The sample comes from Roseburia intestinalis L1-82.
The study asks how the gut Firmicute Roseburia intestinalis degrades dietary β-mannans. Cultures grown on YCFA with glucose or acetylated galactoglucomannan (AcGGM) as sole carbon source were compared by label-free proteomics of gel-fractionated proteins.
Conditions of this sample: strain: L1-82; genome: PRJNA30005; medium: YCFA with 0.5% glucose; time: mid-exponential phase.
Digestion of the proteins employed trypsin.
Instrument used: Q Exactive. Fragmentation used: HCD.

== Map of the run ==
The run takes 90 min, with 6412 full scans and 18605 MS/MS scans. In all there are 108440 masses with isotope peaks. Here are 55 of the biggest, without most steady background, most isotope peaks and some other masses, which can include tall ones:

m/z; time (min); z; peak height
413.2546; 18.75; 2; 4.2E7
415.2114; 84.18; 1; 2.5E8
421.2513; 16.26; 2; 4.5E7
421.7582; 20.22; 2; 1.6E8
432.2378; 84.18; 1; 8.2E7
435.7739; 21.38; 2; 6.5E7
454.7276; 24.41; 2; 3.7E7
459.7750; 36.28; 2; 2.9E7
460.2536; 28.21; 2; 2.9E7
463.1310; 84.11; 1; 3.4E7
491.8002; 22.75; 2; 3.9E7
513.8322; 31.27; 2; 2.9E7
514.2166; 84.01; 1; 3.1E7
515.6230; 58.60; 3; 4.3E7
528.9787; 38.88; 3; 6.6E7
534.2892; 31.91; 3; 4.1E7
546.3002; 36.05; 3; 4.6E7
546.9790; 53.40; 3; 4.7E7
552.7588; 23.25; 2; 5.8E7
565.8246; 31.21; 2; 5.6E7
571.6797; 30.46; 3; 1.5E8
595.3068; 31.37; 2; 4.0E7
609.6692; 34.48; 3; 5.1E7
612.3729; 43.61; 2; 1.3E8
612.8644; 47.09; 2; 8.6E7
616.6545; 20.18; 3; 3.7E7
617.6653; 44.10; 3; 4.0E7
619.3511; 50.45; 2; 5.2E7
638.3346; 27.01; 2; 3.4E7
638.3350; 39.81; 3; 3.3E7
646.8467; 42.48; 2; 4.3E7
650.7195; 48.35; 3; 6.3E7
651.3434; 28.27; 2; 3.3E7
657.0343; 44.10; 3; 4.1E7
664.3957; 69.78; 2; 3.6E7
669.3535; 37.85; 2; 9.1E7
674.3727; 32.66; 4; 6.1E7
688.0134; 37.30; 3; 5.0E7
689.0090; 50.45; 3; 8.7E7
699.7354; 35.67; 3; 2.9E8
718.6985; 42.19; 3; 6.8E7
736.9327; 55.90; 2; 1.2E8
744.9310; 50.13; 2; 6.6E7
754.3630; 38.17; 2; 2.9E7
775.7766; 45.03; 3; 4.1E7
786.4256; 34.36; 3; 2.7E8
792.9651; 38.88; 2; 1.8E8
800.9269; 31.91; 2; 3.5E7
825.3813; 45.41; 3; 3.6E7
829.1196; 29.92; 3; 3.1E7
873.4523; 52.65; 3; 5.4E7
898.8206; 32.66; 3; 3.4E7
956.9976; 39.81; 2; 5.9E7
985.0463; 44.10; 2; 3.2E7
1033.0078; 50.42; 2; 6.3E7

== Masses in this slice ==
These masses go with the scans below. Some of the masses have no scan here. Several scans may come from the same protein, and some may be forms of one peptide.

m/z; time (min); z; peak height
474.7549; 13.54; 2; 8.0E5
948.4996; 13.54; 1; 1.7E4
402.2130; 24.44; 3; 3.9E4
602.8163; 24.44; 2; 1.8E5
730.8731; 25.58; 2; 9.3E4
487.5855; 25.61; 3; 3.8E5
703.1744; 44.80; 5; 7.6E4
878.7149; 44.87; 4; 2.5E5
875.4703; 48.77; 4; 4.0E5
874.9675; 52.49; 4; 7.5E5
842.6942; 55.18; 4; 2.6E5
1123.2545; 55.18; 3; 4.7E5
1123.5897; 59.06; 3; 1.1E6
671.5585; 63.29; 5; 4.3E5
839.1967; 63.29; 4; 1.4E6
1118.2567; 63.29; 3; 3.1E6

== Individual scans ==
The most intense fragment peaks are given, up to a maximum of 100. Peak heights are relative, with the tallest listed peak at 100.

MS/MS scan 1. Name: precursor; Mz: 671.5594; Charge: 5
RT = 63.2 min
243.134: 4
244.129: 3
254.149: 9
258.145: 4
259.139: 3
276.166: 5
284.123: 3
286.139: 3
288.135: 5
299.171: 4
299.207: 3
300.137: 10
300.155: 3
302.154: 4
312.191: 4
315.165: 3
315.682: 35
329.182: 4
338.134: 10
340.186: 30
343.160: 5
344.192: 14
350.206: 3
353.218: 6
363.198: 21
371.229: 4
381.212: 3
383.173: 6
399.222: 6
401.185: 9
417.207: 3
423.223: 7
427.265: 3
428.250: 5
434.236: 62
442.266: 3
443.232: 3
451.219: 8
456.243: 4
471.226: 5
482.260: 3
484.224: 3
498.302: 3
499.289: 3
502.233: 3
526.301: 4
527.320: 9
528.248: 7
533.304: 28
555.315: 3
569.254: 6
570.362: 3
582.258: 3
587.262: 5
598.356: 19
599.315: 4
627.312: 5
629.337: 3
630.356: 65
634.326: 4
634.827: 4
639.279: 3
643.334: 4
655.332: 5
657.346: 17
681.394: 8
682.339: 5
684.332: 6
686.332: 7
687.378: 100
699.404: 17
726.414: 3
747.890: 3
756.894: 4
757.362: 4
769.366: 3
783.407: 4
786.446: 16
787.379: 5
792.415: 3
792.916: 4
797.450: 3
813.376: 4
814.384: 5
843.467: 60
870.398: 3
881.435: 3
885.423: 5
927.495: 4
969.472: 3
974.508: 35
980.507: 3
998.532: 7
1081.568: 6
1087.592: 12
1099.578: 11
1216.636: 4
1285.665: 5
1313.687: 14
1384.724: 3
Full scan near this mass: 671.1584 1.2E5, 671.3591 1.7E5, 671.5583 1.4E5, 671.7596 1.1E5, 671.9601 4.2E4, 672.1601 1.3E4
Identified fragments: [(243.134, "EL internal"), (254.149, "VGP internal"), (258.145, "KE internal"), (259.139, "y2-NH3"), (276.166, "y2"), (286.139, "GVE internal"), (288.135, "TW internal"), (299.171, "VAGA internal"), (300.137, "PMA internal"), (300.155, "ELG internal"), (302.154, "IMG internal"), (315.682, "y6 2+"), (329.182, "b3"), (340.186, "PEI internal"), (343.160, "GGVE internal"), (344.192, "y7 2+"), (350.206, "b7 2+"), (353.218, "VGPV internal"), (363.198, "y3"), (371.229, "KEL internal"), (399.222, "ELGV internal"), (401.185, "TPMA internal"), (417.207, "y4-NH3"), (428.250, "KELG internal"), (434.236, "y4"), (442.266, "b4"), (456.243, "PVAST internal"), (471.226, "PEIM internal"), (482.260, "b5-NH3"), (499.289, "b5"), (528.248, "PEIMG internal"), (533.304, "y5"), (570.362, "a6"), (587.262, "PMATW internal"), (598.356, "b6"), (627.312, "PEIMGV internal"), (630.356, "y6"), (634.326, "b12-H2O 2+"), (634.827, "b12-H2O 2+ isotope"), (643.334, "b12 2+"), (657.346, "y13 2+"), (681.394, "b7-H2O"), (686.332, "PMATWV internal"), (687.378, "y7"), (699.404, "b7"), (747.890, "b15-H2O 2+"), (756.894, "b15 2+"), (783.407, "b16-H2O 2+"), (786.446, "y8"), (792.415, "b16 2+"), (792.916, "b16 2+ isotope"), (843.467, "y9"), (927.495, "b9"), (974.508, "y10"), (998.532, "b10"), (1081.568, "b11-H2O"), (1087.592, "y11"), (1099.578, "b11"), (1216.636, "y12"), (1285.665, "b12"), (1313.687, "y13"), (1384.724, "b13")]
Sequence: AKELGVTPMATWVAGALGGVEPEIMGVGPVASTR picked at isotope +2, 0.99
Protein: Acetyl-CoA acetyltransferase (ROSINTL182_05039, C7G582)

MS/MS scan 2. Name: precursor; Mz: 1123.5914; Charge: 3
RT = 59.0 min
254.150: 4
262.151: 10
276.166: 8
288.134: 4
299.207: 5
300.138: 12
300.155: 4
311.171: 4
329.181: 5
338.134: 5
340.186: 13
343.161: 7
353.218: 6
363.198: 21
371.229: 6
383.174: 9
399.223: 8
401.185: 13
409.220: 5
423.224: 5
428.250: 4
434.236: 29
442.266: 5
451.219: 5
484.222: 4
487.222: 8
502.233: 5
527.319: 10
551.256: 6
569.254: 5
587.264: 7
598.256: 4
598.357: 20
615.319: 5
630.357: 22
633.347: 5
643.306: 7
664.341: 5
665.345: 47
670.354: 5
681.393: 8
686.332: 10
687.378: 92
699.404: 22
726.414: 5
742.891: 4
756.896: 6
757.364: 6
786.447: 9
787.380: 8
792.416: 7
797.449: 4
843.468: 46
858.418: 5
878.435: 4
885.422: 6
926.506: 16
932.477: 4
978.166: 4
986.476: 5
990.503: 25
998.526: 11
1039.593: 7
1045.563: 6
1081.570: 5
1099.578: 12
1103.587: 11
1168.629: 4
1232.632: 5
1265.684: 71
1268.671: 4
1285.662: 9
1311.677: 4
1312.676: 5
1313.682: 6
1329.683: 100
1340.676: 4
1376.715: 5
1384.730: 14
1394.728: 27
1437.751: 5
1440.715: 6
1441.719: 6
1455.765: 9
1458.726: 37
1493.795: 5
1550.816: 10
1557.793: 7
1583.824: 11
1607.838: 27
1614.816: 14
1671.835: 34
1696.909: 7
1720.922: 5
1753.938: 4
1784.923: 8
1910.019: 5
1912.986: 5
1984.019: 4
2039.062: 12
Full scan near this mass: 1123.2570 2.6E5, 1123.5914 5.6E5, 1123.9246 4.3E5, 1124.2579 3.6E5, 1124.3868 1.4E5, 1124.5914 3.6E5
Identified fragments: [(254.150, "VGP internal"), (276.166, "y2"), (288.134, "TW internal"), (300.138, "PMA internal"), (300.155, "ELG internal"), (311.171, "b3-H2O"), (329.181, "b3"), (340.186, "PEI internal"), (343.161, "GGVE internal"), (353.218, "VGPV internal"), (363.198, "y3"), (371.229, "KEL internal"), (399.223, "ELGV internal"), (401.185, "TPMA internal"), (428.250, "KELG internal"), (434.236, "y4"), (442.266, "b4"), (487.222, "PEIM(+15.99) internal"), (587.264, "PMATW internal"), (598.357, "b6"), (630.357, "y6"), (633.347, "y13-CH4SO 2+"), (665.345, "y13 2+"), (670.354, "y7-NH3"), (681.393, "b7-H2O"), (686.332, "PMATWV internal"), (687.378, "y7"), (699.404, "b7"), (756.896, "b15 2+"), (786.447, "y8"), (792.416, "b16 2+"), (843.468, "y9"), (926.506, "y10-CH4SO"), (990.503, "y10"), (998.526, "b10"), (1039.593, "y11-CH4SO"), (1081.570, "b11-H2O"), (1099.578, "b11"), (1103.587, "y11"), (1168.629, "y12-CH4SO"), (1232.632, "y12"), (1265.684, "y13-CH4SO"), (1285.662, "b12"), (1311.677, "y13-H2O"), (1312.676, "y13-H2O isotope"), (1313.682, "y13-H2O 2nd isotope"), (1329.683, "y13"), (1384.730, "b13"), (1394.728, "y14-CH4SO"), (1437.751, "b14-H2O"), (1440.715, "y14-H2O"), (1441.719, "y14-H2O isotope"), (1455.765, "b14"), (1458.726, "y14"), (1493.795, "y15-CH4SO"), (1550.816, "y16-CH4SO"), (1557.793, "y15"), (1583.824, "b16"), (1607.838, "y17-CH4SO"), (1614.816, "y16"), (1671.835, "y17"), (1696.909, "b17"), (1720.922, "y18-CH4SO"), (1753.938, "b18"), (1784.923, "y18"), (1910.019, "b20"), (1912.986, "y20"), (1984.019, "y21"), (2039.062, "b21")]
Sequence: AKELGVTPMATWVAGALGGVEPEIM(+15.99)GVGPVASTR picked at isotope +1, 0.99
Protein: Acetyl-CoA acetyltransferase (ROSINTL182_05039, C7G582)

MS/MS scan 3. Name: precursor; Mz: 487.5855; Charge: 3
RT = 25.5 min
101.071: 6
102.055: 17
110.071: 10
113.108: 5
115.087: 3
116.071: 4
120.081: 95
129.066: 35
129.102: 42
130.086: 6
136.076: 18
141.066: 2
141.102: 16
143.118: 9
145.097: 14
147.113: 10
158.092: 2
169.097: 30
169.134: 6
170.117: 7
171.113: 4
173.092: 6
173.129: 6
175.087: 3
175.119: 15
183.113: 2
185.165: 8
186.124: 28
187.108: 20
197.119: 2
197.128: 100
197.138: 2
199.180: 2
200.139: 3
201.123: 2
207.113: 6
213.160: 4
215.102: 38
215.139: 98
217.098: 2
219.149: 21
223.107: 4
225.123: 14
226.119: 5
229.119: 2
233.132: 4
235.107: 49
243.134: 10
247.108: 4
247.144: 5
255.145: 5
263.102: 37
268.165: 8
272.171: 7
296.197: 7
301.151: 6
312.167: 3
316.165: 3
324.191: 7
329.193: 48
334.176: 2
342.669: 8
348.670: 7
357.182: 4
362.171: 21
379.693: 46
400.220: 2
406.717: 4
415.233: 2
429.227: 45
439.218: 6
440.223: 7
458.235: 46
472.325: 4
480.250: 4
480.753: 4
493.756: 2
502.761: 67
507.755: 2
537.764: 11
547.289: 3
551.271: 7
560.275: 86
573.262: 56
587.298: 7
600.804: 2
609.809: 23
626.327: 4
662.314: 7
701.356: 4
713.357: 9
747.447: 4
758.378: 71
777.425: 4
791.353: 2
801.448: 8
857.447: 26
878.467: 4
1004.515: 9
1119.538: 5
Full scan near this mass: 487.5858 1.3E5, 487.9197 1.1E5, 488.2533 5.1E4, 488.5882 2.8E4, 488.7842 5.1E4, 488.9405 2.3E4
Identified fragments: [(102.055, "a1"), (120.081, "F immonium"), (158.092, "y1-NH3"), (175.119, "y1"), (185.165, "IV-CO internal"), (187.108, "VD-CO internal"), (213.160, "IV internal"), (215.102, "VD internal"), (215.139, "a2"), (219.149, "FV-CO internal"), (225.123, "b2-H2O"), (235.107, "DF-CO internal"), (243.134, "b2"), (247.144, "FV internal"), (255.145, "y2-NH3"), (263.102, "DF internal"), (272.171, "y2"), (301.151, "K(+57.02)D internal"), (312.167, "y3-NH3"), (324.191, "b3-H2O"), (329.193, "y3"), (362.171, "VDF internal"), (379.693, "y6 2+"), (400.220, "VK(+57.02)D internal"), (429.227, "y7 2+"), (439.218, "b4-H2O"), (440.223, "y4-H2O"), (458.235, "y4"), (493.756, "y8-H2O 2+"), (502.761, "y8 2+"), (547.289, "DFVK(+57.02) internal"), (551.271, "y9-H2O 2+"), (560.275, "y9 2+"), (573.262, "y5"), (600.804, "y10-H2O 2+"), (609.809, "y10 2+"), (758.378, "y6"), (857.447, "y7"), (1004.515, "y8"), (1119.538, "y9")]
Sequence: EIVDFVK(+57.02)DEGPR, 0.90
Protein: Acetyl-CoA acetyltransferase (ROSINTL182_05039, C7G582)

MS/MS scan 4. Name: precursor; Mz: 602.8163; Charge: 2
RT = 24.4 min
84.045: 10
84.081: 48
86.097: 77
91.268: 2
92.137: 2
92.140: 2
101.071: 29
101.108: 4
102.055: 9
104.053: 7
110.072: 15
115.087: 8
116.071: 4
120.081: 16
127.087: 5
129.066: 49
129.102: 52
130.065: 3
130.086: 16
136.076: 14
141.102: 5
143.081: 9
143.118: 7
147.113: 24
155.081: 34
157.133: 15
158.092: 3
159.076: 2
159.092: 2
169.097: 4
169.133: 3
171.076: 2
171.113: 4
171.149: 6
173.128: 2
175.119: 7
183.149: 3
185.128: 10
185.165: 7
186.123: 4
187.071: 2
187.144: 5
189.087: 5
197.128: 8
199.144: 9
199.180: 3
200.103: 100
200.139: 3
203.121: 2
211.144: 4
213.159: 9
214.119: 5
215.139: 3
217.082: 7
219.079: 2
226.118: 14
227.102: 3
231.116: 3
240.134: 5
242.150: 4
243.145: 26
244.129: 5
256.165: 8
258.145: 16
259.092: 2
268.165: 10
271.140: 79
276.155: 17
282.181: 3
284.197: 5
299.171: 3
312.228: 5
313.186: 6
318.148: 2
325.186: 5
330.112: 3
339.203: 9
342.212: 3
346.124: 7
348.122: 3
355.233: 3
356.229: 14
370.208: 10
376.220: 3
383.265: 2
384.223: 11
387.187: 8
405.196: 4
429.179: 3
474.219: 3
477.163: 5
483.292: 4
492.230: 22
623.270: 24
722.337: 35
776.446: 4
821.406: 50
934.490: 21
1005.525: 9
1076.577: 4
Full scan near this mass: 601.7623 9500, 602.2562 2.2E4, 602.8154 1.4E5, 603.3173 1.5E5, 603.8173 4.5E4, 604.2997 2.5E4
Identified fragments: [(84.045, "E-H2O immonium"), (84.081, "K-NH3 immonium"), (86.097, "L/I immonium"), (101.071, "a2"), (101.108, "K immonium"), (102.055, "E immonium"), (104.053, "M immonium"), (115.087, "AA-CO internal"), (129.066, "b2"), (129.102, "y1-H2O"), (130.086, "y1-NH3"), (143.081, "AA internal"), (147.113, "y1"), (157.133, "AI-CO internal"), (171.149, "VV-CO internal"), (185.128, "AI internal"), (185.165, "IV-CO internal"), (189.087, "SE-CO internal"), (199.144, "VV internal"), (200.103, "b3"), (203.121, "VM-CO internal"), (213.159, "IV internal"), (214.119, "AAA internal"), (217.082, "SE internal"), (219.079, "MS internal"), (231.116, "VM internal"), (243.145, "a4"), (256.165, "AAI internal"), (258.145, "y2-H2O"), (259.092, "EE internal"), (271.140, "b4"), (276.155, "y2"), (284.197, "AIV internal"), (312.228, "IVV internal"), (318.148, "VMS internal"), (330.112, "MSE-H2O internal"), (346.124, "SEE internal"), (348.122, "MSE internal"), (355.233, "AAIV internal"), (356.229, "a5"), (383.265, "AIVV internal"), (384.223, "b5"), (387.187, "y3-H2O"), (405.196, "y3"), (474.219, "y4-H2O"), (477.163, "MSEE internal"), (483.292, "b6"), (492.230, "y4"), (623.270, "y5"), (722.337, "y6"), (821.406, "y7"), (934.490, "y8"), (1005.525, "y9")]
Sequence: GAAAIVVMSEEK, 0.99
Protein: Acetyl-CoA acetyltransferase (ROSINTL182_05039, C7G582)

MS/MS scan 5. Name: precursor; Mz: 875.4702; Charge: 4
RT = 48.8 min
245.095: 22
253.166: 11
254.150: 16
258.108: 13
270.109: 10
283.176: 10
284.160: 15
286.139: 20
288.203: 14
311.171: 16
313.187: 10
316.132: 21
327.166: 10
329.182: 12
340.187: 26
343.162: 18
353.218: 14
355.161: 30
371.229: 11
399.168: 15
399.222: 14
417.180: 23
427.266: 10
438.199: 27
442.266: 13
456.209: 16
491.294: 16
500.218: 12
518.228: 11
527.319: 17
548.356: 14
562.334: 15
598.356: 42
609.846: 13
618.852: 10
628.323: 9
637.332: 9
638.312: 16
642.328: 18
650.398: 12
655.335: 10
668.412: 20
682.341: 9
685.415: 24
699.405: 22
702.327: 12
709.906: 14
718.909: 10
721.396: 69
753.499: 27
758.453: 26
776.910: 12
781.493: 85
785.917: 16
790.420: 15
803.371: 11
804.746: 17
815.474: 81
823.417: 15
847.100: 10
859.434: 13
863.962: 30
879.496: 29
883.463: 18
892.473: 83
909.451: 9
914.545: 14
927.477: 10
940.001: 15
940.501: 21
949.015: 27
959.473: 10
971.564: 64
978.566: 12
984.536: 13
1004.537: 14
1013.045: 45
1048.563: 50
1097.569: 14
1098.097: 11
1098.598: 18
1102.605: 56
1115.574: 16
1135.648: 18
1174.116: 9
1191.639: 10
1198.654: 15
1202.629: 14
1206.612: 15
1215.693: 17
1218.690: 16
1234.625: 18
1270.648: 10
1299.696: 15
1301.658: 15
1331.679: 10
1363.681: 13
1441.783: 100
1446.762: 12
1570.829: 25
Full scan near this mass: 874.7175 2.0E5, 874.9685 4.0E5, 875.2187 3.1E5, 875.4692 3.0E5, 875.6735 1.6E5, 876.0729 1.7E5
Identified fragments: [(245.095, "PM(+15.99) internal"), (254.150, "VGP internal"), (286.139, "GVE internal"), (311.171, "b3-H2O"), (313.187, "AGAL internal"), (316.132, "PM(+15.99)A internal"), (329.182, "b3"), (340.187, "PEI internal"), (343.162, "GGVE internal"), (353.218, "VGPV internal"), (371.229, "KEL internal"), (399.222, "ELGV internal"), (417.180, "TPM(+15.99)A internal"), (442.266, "b4"), (491.294, "y4"), (562.334, "y5"), (598.356, "b6"), (642.328, "b12-H2O 2+"), (699.405, "b7"), (702.327, "PM(+15.99)ATWV internal"), (721.396, "y14 2+"), (758.453, "y7"), (776.910, "y15-H2O 2+"), (785.917, "y15 2+"), (815.474, "y8"), (863.962, "y17 2+"), (879.496, "b9-CH4SO"), (883.463, "y18-H2O 2+"), (892.473, "y18 2+"), (914.545, "y9"), (940.001, "y19-H2O 2+"), (940.501, "y19-NH3 2+"), (949.015, "y19 2+"), (971.564, "y10"), (984.536, "y20 2+"), (1004.537, "y21-NH3 2+"), (1013.045, "y21 2+"), (1048.563, "y22 2+"), (1097.569, "b11-H2O"), (1098.097, "y23 2+"), (1098.598, "y23 2+ isotope"), (1102.605, "y11"), (1115.574, "b11"), (1198.654, "y12-NH3"), (1215.693, "y12"), (1301.658, "b12"), (1441.783, "y14"), (1570.829, "y15")]
Sequence: AKELGVTPM(+15.99)ATWVAGALGGVEPEIMGVGPVASTRK picked at isotope +3, 0.99
Protein: Acetyl-CoA acetyltransferase (ROSINTL182_05039, C7G582)

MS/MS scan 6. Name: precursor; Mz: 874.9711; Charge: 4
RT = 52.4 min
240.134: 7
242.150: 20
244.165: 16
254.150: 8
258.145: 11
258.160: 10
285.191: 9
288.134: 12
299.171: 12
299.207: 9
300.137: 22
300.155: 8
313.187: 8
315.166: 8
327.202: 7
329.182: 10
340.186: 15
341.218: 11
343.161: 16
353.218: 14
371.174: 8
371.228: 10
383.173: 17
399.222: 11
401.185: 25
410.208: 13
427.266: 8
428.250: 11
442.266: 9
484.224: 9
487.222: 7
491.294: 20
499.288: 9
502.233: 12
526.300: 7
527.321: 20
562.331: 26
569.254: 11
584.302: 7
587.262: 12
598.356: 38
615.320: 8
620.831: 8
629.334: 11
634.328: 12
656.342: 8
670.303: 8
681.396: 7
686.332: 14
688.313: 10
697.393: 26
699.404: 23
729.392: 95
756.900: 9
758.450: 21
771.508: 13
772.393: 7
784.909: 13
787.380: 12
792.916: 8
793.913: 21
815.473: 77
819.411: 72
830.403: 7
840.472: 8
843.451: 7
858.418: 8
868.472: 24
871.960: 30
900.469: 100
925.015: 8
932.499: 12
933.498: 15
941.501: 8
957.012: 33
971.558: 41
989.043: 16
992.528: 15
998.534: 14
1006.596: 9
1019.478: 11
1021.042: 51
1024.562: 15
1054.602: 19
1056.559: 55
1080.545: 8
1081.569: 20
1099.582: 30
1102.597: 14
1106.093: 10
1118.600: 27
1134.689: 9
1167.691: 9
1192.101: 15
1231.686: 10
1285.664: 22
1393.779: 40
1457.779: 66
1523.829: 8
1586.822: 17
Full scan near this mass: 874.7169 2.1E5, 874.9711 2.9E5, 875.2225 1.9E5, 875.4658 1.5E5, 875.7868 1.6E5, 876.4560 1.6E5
Identified fragments: [(240.134, "KE-H2O internal"), (242.150, "GAL internal"), (254.150, "VGP internal"), (258.145, "KE internal"), (288.134, "TW internal"), (299.171, "VAGA internal"), (300.137, "PMA internal"), (300.155, "ELG internal"), (313.187, "AGAL internal"), (327.202, "LGGV internal"), (329.182, "b3"), (340.186, "PEI internal"), (343.161, "GGVE internal"), (353.218, "VGPV internal"), (371.228, "KEL internal"), (399.222, "ELGV internal"), (401.185, "TPMA internal"), (428.250, "KELG internal"), (442.266, "b4"), (487.222, "PEIM(+15.99) internal"), (491.294, "y4"), (499.288, "b5"), (562.331, "y5"), (587.262, "PMATW internal"), (598.356, "b6"), (634.328, "b12-H2O 2+"), (681.396, "b7-H2O"), (686.332, "PMATWV internal"), (697.393, "y14-CH4SO 2+"), (699.404, "b7"), (729.392, "y14 2+"), (756.900, "b15 2+"), (758.450, "y7"), (784.909, "y15-H2O 2+"), (793.913, "y15 2+"), (815.473, "y8"), (843.451, "y16 2+"), (868.472, "b18-H2O 2+"), (871.960, "y17 2+"), (900.469, "y18 2+"), (925.015, "y19-CH4SO 2+"), (957.012, "y19 2+"), (971.558, "y10"), (989.043, "y21-CH4SO 2+"), (992.528, "y20 2+"), (998.534, "b10"), (1021.042, "y21 2+"), (1024.562, "y22-CH4SO 2+"), (1054.602, "y11-CH4SO"), (1056.559, "y22 2+"), (1081.569, "b11-H2O"), (1099.582, "b11"), (1106.093, "y23 2+"), (1118.600, "y11"), (1167.691, "y12-CH4SO"), (1231.686, "y12"), (1285.664, "b12"), (1393.779, "y14-CH4SO"), (1457.779, "y14"), (1586.822, "y15")]
Sequence: AKELGVTPMATWVAGALGGVEPEIM(+15.99)GVGPVASTRK picked at isotope +1, 0.99
Protein: Acetyl-CoA acetyltransferase (ROSINTL182_05039, C7G582)

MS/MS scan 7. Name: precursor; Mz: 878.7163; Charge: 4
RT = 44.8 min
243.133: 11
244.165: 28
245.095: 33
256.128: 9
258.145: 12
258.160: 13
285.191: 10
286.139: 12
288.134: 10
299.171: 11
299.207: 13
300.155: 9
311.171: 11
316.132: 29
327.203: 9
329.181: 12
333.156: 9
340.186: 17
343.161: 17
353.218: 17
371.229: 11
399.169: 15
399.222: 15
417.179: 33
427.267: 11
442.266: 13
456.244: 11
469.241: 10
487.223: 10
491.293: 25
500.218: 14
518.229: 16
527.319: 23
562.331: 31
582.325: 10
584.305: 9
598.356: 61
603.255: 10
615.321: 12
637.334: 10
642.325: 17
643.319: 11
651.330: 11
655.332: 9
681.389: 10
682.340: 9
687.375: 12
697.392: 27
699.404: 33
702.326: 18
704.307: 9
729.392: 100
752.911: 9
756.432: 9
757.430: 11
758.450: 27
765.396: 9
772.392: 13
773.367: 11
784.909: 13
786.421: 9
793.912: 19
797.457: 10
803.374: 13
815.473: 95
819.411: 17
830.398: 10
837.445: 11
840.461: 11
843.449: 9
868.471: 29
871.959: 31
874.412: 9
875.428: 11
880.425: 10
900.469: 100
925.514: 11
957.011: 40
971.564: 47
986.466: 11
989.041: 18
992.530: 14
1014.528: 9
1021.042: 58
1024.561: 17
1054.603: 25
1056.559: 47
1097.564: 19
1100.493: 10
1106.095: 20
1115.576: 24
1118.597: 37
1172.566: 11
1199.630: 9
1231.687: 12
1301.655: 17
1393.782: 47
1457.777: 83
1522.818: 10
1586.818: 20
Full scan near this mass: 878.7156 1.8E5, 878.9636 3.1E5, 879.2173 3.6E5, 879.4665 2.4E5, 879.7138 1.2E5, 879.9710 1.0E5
Identified fragments: [(243.133, "EL internal"), (245.095, "PM(+15.99) internal"), (258.145, "KE internal"), (286.139, "GVE internal"), (288.134, "TW internal"), (299.171, "VAGA internal"), (300.155, "ELG internal"), (311.171, "b3-H2O"), (316.132, "PM(+15.99)A internal"), (327.203, "LGGV internal"), (329.181, "b3"), (340.186, "PEI internal"), (343.161, "GGVE internal"), (353.218, "VGPV internal"), (371.229, "KEL internal"), (399.222, "ELGV internal"), (417.179, "TPM(+15.99)A internal"), (442.266, "b4"), (456.244, "PVAST internal"), (487.223, "PEIM(+15.99) internal"), (491.293, "y4"), (562.331, "y5"), (598.356, "b6"), (603.255, "PM(+15.99)ATW internal"), (642.325, "b12-H2O 2+"), (651.330, "b12 2+"), (681.389, "b7-H2O"), (697.392, "y14-CH4SO 2+"), (699.404, "b7"), (702.326, "PM(+15.99)ATWV internal"), (729.392, "y14 2+"), (758.450, "y7"), (784.909, "y15-H2O 2+"), (793.912, "y15 2+"), (797.457, "y8-H2O"), (815.473, "y8"), (843.449, "y16 2+"), (868.471, "y18-CH4SO 2+"), (871.959, "y17 2+"), (900.469, "y18 2+"), (957.011, "y19 2+"), (971.564, "y10"), (989.041, "y21-CH4SO 2+"), (992.530, "y20 2+"), (1014.528, "b10"), (1021.042, "y21 2+"), (1024.561, "y22-CH4SO 2+"), (1054.603, "y11-CH4SO"), (1056.559, "y22 2+"), (1097.564, "b11-H2O"), (1106.095, "y23 2+"), (1115.576, "b11"), (1118.597, "y11"), (1231.687, "y12"), (1301.655, "b12"), (1393.782, "y14-CH4SO"), (1457.777, "y14"), (1522.818, "y15-CH4SO"), (1586.818, "y15")]
Sequence: AKELGVTPM(+15.99)ATWVAGALGGVEPEIM(+15.99)GVGPVASTRK, 0.99
Protein: Acetyl-CoA acetyltransferase (ROSINTL182_05039, C7G582)

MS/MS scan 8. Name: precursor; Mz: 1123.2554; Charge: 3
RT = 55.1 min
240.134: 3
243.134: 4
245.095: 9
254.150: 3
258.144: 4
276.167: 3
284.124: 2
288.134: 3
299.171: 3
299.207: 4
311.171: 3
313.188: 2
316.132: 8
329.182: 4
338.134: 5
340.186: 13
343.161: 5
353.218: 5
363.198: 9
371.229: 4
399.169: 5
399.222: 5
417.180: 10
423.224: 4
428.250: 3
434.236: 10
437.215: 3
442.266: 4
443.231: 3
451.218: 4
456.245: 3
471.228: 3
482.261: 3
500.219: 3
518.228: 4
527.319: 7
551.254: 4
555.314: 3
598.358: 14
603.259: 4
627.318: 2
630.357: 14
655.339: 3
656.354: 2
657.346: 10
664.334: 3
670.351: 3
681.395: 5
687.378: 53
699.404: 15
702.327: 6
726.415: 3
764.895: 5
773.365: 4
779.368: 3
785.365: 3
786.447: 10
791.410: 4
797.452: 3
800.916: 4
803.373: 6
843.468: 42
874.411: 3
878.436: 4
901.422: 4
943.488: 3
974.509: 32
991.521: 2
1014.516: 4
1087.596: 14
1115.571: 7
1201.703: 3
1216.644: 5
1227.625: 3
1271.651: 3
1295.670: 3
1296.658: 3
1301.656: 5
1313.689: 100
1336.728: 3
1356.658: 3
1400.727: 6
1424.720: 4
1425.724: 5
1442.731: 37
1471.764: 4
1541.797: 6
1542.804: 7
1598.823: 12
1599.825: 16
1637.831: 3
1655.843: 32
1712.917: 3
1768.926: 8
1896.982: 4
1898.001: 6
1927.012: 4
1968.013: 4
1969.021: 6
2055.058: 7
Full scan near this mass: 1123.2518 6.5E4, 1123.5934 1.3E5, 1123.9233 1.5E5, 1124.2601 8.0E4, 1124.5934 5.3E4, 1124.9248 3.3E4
Relative to scan 7, this peptide measures about 144.09 Da lighter. Recurring here: that scan's b3, b4, b6, b7, b11 and b12. Shifted by that mass, divided by the ion's charge: that scan's y11 to 974.509 (y10 here), y12 to 1087.596 (y11 here), y14 to 1313.689 (y13 here), y14 2+ to 657.346 (y13 2+ here), y15 to 1442.731 (y14 here).
Identified fragments: [(240.134, "KE-H2O internal"), (243.134, "EL internal"), (245.095, "PM(+15.99) internal"), (254.150, "VGP internal"), (258.144, "KE internal"), (276.167, "y2"), (288.134, "TW internal"), (299.171, "VAGA internal"), (311.171, "b3-H2O"), (313.188, "AGAL internal"), (316.132, "PM(+15.99)A internal"), (329.182, "b3"), (340.186, "PEI internal"), (343.161, "GGVE internal"), (353.218, "VGPV internal"), (363.198, "y3"), (371.229, "KEL internal"), (399.222, "ELGV internal"), (417.180, "TPM(+15.99)A internal"), (428.250, "KELG internal"), (434.236, "y4"), (442.266, "b4"), (456.245, "PVAST internal"), (471.228, "PEIM internal"), (482.261, "b5-NH3"), (598.358, "b6"), (603.259, "PM(+15.99)ATW internal"), (627.318, "PEIMGV internal"), (630.357, "y6"), (657.346, "y13 2+"), (670.351, "y7-NH3"), (681.395, "b7-H2O"), (687.378, "y7"), (699.404, "b7"), (702.327, "PM(+15.99)ATWV internal"), (764.895, "b15 2+"), (786.447, "y8"), (791.410, "b16-H2O 2+"), (843.468, "y9"), (943.488, "b9"), (974.509, "y10"), (1087.596, "y11"), (1115.571, "b11"), (1216.644, "y12"), (1295.670, "y13-H2O"), (1296.658, "y13-NH3"), (1301.656, "b12"), (1313.689, "y13"), (1336.728, "b13-CH4SO"), (1400.727, "b13"), (1424.720, "y14-H2O"), (1425.724, "y14-H2O isotope"), (1442.731, "y14"), (1471.764, "b14"), (1541.797, "y15"), (1542.804, "y15 isotope"), (1598.823, "y16"), (1599.825, "b16"), (1637.831, "y17-H2O"), (1655.843, "y17"), (1712.917, "b17"), (1768.926, "y18"), (1896.982, "y20"), (1898.001, "y20 isotope"), (1968.013, "y21"), (1969.021, "y21 isotope"), (2055.058, "b21")]
Sequence: AKELGVTPM(+15.99)ATWVAGALGGVEPEIMGVGPVASTR, 0.99
Protein: Acetyl-CoA acetyltransferase (ROSINTL182_05039, C7G582)

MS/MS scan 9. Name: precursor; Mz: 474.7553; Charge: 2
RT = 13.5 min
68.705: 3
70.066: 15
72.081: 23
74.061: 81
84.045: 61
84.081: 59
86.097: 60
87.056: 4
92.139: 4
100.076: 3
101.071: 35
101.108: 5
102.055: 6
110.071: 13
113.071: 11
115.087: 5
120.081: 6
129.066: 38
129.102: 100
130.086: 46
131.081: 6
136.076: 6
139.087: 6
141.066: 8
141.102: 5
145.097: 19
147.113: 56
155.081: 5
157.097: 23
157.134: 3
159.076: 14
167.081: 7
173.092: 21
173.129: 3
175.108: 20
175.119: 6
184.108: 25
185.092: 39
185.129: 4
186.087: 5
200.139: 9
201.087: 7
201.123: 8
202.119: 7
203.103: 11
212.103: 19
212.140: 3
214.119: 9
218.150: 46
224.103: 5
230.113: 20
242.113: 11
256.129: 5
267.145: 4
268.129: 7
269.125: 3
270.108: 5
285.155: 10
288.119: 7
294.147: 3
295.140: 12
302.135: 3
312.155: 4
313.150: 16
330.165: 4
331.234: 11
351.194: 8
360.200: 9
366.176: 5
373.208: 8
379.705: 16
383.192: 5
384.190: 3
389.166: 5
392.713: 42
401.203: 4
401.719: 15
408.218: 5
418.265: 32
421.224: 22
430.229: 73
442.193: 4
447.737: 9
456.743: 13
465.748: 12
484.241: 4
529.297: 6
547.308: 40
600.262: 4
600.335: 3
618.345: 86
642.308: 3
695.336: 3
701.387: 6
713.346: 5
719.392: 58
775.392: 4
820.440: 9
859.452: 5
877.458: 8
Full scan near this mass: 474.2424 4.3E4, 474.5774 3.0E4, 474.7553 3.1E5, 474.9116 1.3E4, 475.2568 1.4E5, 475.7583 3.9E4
Identified fragments: [(74.061, "T immonium"), (84.045, "E-H2O immonium"), (84.081, "K-NH3 immonium"), (86.097, "L/I immonium"), (101.071, "a2"), (101.108, "K immonium"), (102.055, "E immonium"), (129.066, "b2"), (129.102, "y1-H2O"), (130.086, "y1-NH3"), (131.081, "GT-CO internal"), (141.066, "GT-H2O internal"), (145.097, "TA-CO internal"), (147.113, "y1"), (155.081, "TA-H2O internal"), (157.134, "LA-CO internal"), (159.076, "GT internal"), (173.092, "TA internal"), (175.108, "TT-CO internal"), (185.092, "TT-H2O internal"), (185.129, "LA internal"), (200.139, "y2-H2O"), (201.087, "AE internal"), (201.123, "y2-NH3"), (202.119, "a3"), (203.103, "TT internal"), (212.103, "b3-H2O"), (218.150, "y2"), (230.113, "b3"), (270.108, "AES-H2O internal"), (288.119, "AES internal"), (302.135, "TAE internal"), (312.155, "ESL-H2O internal"), (313.150, "b4-H2O"), (330.165, "ESL internal"), (331.234, "y3"), (351.194, "y7-H2O 2+"), (360.200, "y7 2+"), (384.190, "b5-H2O"), (389.166, "TAES internal"), (401.203, "AESL internal"), (401.719, "y8-H2O 2+"), (418.265, "y4"), (430.229, "y9-H2O 2+"), (465.748, "parent-H2O 2+"), (529.297, "y5-H2O"), (547.308, "y5"), (600.262, "b7-H2O"), (600.335, "y6-H2O"), (618.345, "y6"), (701.387, "y7-H2O"), (713.346, "b8-H2O"), (719.392, "y7"), (820.440, "y8"), (859.452, "y9-H2O"), (877.458, "y9")]
Sequence: AGTTAESLAK, 0.99
Protein: Acetyl-CoA acetyltransferase (ROSINTL182_05039, C7G582)

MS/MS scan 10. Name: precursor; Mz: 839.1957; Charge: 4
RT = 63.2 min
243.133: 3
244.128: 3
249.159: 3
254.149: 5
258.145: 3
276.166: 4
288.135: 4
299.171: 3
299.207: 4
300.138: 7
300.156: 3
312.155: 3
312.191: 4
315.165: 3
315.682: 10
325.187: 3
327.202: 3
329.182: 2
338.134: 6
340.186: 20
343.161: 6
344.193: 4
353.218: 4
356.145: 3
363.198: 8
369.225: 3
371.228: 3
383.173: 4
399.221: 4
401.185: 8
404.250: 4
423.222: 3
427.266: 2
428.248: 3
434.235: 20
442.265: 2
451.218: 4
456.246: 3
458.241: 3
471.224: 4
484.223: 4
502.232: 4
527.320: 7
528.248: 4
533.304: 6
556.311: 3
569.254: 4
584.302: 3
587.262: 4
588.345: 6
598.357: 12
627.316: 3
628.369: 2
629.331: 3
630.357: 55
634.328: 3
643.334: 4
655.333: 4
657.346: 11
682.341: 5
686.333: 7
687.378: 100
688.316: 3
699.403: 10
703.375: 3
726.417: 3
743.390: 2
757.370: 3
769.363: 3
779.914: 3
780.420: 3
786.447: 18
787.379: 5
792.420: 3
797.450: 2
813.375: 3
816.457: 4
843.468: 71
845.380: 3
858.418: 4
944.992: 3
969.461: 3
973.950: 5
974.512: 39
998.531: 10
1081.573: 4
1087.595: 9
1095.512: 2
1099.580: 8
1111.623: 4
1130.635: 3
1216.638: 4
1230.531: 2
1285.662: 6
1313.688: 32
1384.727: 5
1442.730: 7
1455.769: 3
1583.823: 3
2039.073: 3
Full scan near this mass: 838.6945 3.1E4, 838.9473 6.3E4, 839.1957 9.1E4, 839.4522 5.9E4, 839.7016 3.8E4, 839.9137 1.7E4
Identified fragments: [(243.133, "EL internal"), (254.149, "VGP internal"), (258.145, "KE internal"), (276.166, "y2"), (288.135, "TW internal"), (299.171, "VAGA internal"), (300.138, "PMA internal"), (300.156, "ELG internal"), (312.155, "b3-NH3"), (315.682, "y6 2+"), (325.187, "GPVA internal"), (327.202, "LGGV internal"), (329.182, "b3"), (338.134, "EPE-H2O internal"), (340.186, "PEI internal"), (343.161, "GGVE internal"), (344.193, "y7 2+"), (353.218, "VGPV internal"), (356.145, "EPE internal"), (363.198, "y3"), (371.228, "KEL internal"), (399.221, "ELGV internal"), (401.185, "TPMA internal"), (428.248, "KELG internal"), (434.235, "y4"), (442.265, "b4"), (456.246, "PVAST internal"), (458.241, "ATWV internal"), (471.224, "PEIM internal"), (528.248, "PEIMG internal"), (533.304, "y5"), (587.262, "PMATW internal"), (598.357, "b6"), (627.316, "PEIMGV internal"), (630.357, "y6"), (634.328, "b12-H2O 2+"), (643.334, "b12 2+"), (657.346, "y13 2+"), (686.333, "PMATWV internal"), (687.378, "y7"), (699.403, "b7"), (786.447, "y8"), (792.420, "b16 2+"), (843.468, "y9"), (974.512, "y10"), (998.531, "b10"), (1081.573, "b11-H2O"), (1087.595, "y11"), (1099.580, "b11"), (1216.638, "y12"), (1285.662, "b12"), (1313.688, "y13"), (1384.727, "b13"), (1442.730, "y14"), (1455.769, "b14"), (1583.823, "b16"), (2039.073, "b21")]
Sequence: AKELGVTPMATWVAGALGGVEPEIMGVGPVASTR picked at isotope +2, 0.99
Protein: Acetyl-CoA acetyltransferase (ROSINTL182_05039, C7G582)

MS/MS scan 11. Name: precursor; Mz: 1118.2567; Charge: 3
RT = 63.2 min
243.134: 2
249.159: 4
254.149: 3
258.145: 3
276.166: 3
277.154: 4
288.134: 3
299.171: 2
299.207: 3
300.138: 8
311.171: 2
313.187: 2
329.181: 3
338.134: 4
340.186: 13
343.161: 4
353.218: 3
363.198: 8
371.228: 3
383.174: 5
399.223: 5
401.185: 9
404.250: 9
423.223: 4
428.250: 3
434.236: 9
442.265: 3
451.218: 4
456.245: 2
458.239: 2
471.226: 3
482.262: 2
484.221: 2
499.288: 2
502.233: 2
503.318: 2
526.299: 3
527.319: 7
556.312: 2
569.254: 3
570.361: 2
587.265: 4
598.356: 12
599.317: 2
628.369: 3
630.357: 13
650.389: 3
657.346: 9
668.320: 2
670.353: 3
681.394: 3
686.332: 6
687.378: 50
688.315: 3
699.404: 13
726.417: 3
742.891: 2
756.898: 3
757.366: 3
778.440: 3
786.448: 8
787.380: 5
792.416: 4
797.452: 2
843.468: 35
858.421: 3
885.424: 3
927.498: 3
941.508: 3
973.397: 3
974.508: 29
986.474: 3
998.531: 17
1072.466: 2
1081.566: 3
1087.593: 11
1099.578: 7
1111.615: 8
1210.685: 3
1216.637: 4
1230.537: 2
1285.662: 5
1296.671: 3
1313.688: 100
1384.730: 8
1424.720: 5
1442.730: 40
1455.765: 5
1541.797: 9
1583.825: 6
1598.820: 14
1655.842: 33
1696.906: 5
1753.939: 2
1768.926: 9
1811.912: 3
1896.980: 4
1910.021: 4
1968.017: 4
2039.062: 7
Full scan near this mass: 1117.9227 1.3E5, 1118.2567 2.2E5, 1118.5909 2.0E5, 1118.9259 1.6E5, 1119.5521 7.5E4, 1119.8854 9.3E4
Identified fragments: [(243.134, "EL internal"), (254.149, "VGP internal"), (258.145, "KE internal"), (276.166, "y2"), (288.134, "TW internal"), (299.171, "VAGA internal"), (300.138, "PMA internal"), (311.171, "b3-H2O"), (313.187, "AGAL internal"), (329.181, "b3"), (340.186, "PEI internal"), (343.161, "GGVE internal"), (353.218, "VGPV internal"), (363.198, "y3"), (371.228, "KEL internal"), (399.223, "ELGV internal"), (401.185, "TPMA internal"), (428.250, "KELG internal"), (434.236, "y4"), (442.265, "b4"), (456.245, "PVAST internal"), (458.239, "ATWV internal"), (471.226, "PEIM internal"), (482.262, "b5-NH3"), (499.288, "b5"), (570.361, "a6"), (587.265, "PMATW internal"), (598.356, "b6"), (630.357, "y6"), (657.346, "y13 2+"), (670.353, "y7-NH3"), (681.394, "b7-H2O"), (686.332, "PMATWV internal"), (687.378, "y7"), (699.404, "b7"), (756.898, "b15 2+"), (778.440, "b8-H2O"), (786.448, "y8"), (792.416, "b16 2+"), (843.468, "y9"), (927.498, "b9"), (974.508, "y10"), (998.531, "b10"), (1081.566, "b11-H2O"), (1087.593, "y11"), (1099.578, "b11"), (1216.637, "y12"), (1285.662, "b12"), (1296.671, "y13-NH3"), (1313.688, "y13"), (1384.730, "b13"), (1424.720, "y14-H2O"), (1442.730, "y14"), (1455.765, "b14"), (1541.797, "y15"), (1583.825, "b16"), (1598.820, "y16"), (1655.842, "y17"), (1696.906, "b17"), (1753.939, "b18"), (1768.926, "y18"), (1896.980, "y20"), (1910.021, "b20"), (1968.017, "y21"), (2039.062, "b21")]
Sequence: AKELGVTPMATWVAGALGGVEPEIMGVGPVASTR picked at isotope +1, 0.99
Protein: Acetyl-CoA acetyltransferase (ROSINTL182_05039, C7G582)

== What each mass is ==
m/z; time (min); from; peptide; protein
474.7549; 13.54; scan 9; AGTTAESLAK; Acetyl-CoA acetyltransferase (C7G582)
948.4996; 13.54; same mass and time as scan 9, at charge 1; AGTTAESLAK; Acetyl-CoA acetyltransferase (C7G582)
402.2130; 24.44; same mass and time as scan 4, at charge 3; GAAAIVVMSEEK; Acetyl-CoA acetyltransferase (C7G582)
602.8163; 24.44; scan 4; GAAAIVVMSEEK; Acetyl-CoA acetyltransferase (C7G582)
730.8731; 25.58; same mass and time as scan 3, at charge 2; EIVDFVK(+57.02)DEGPR; Acetyl-CoA acetyltransferase (C7G582)
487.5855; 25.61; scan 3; EIVDFVK(+57.02)DEGPR; Acetyl-CoA acetyltransferase (C7G582)
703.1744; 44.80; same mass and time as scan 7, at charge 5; AKELGVTPM(+15.99)ATWVAGALGGVEPEIM(+15.99)GVGPVASTRK; Acetyl-CoA acetyltransferase (C7G582)
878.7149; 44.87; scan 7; AKELGVTPM(+15.99)ATWVAGALGGVEPEIM(+15.99)GVGPVASTRK; Acetyl-CoA acetyltransferase (C7G582)
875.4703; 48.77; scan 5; AKELGVTPM(+15.99)ATWVAGALGGVEPEIMGVGPVASTRK picked at isotope +3; Acetyl-CoA acetyltransferase (C7G582)
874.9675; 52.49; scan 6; AKELGVTPMATWVAGALGGVEPEIM(+15.99)GVGPVASTRK picked at isotope +1; Acetyl-CoA acetyltransferase (C7G582)
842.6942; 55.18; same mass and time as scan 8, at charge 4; AKELGVTPM(+15.99)ATWVAGALGGVEPEIMGVGPVASTR; Acetyl-CoA acetyltransferase (C7G582)
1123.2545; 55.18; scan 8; AKELGVTPM(+15.99)ATWVAGALGGVEPEIMGVGPVASTR; Acetyl-CoA acetyltransferase (C7G582)
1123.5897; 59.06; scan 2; AKELGVTPMATWVAGALGGVEPEIM(+15.99)GVGPVASTR picked at isotope +1; Acetyl-CoA acetyltransferase (C7G582)
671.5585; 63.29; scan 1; AKELGVTPMATWVAGALGGVEPEIMGVGPVASTR picked at isotope +2; Acetyl-CoA acetyltransferase (C7G582)
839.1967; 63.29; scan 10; AKELGVTPMATWVAGALGGVEPEIMGVGPVASTR picked at isotope +2; Acetyl-CoA acetyltransferase (C7G582)
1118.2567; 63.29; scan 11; AKELGVTPMATWVAGALGGVEPEIMGVGPVASTR picked at isotope +1; Acetyl-CoA acetyltransferase (C7G582)

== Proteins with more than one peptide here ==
- Scans 1, 2, 3, 4, 5, 6, 7, 8, 9, 10 and 11: 5 peptides of Acetyl-CoA acetyltransferase (ROSINTL182_05039, C7G582). These scans cover residues 216-237 and 260-306 of its 399 residues.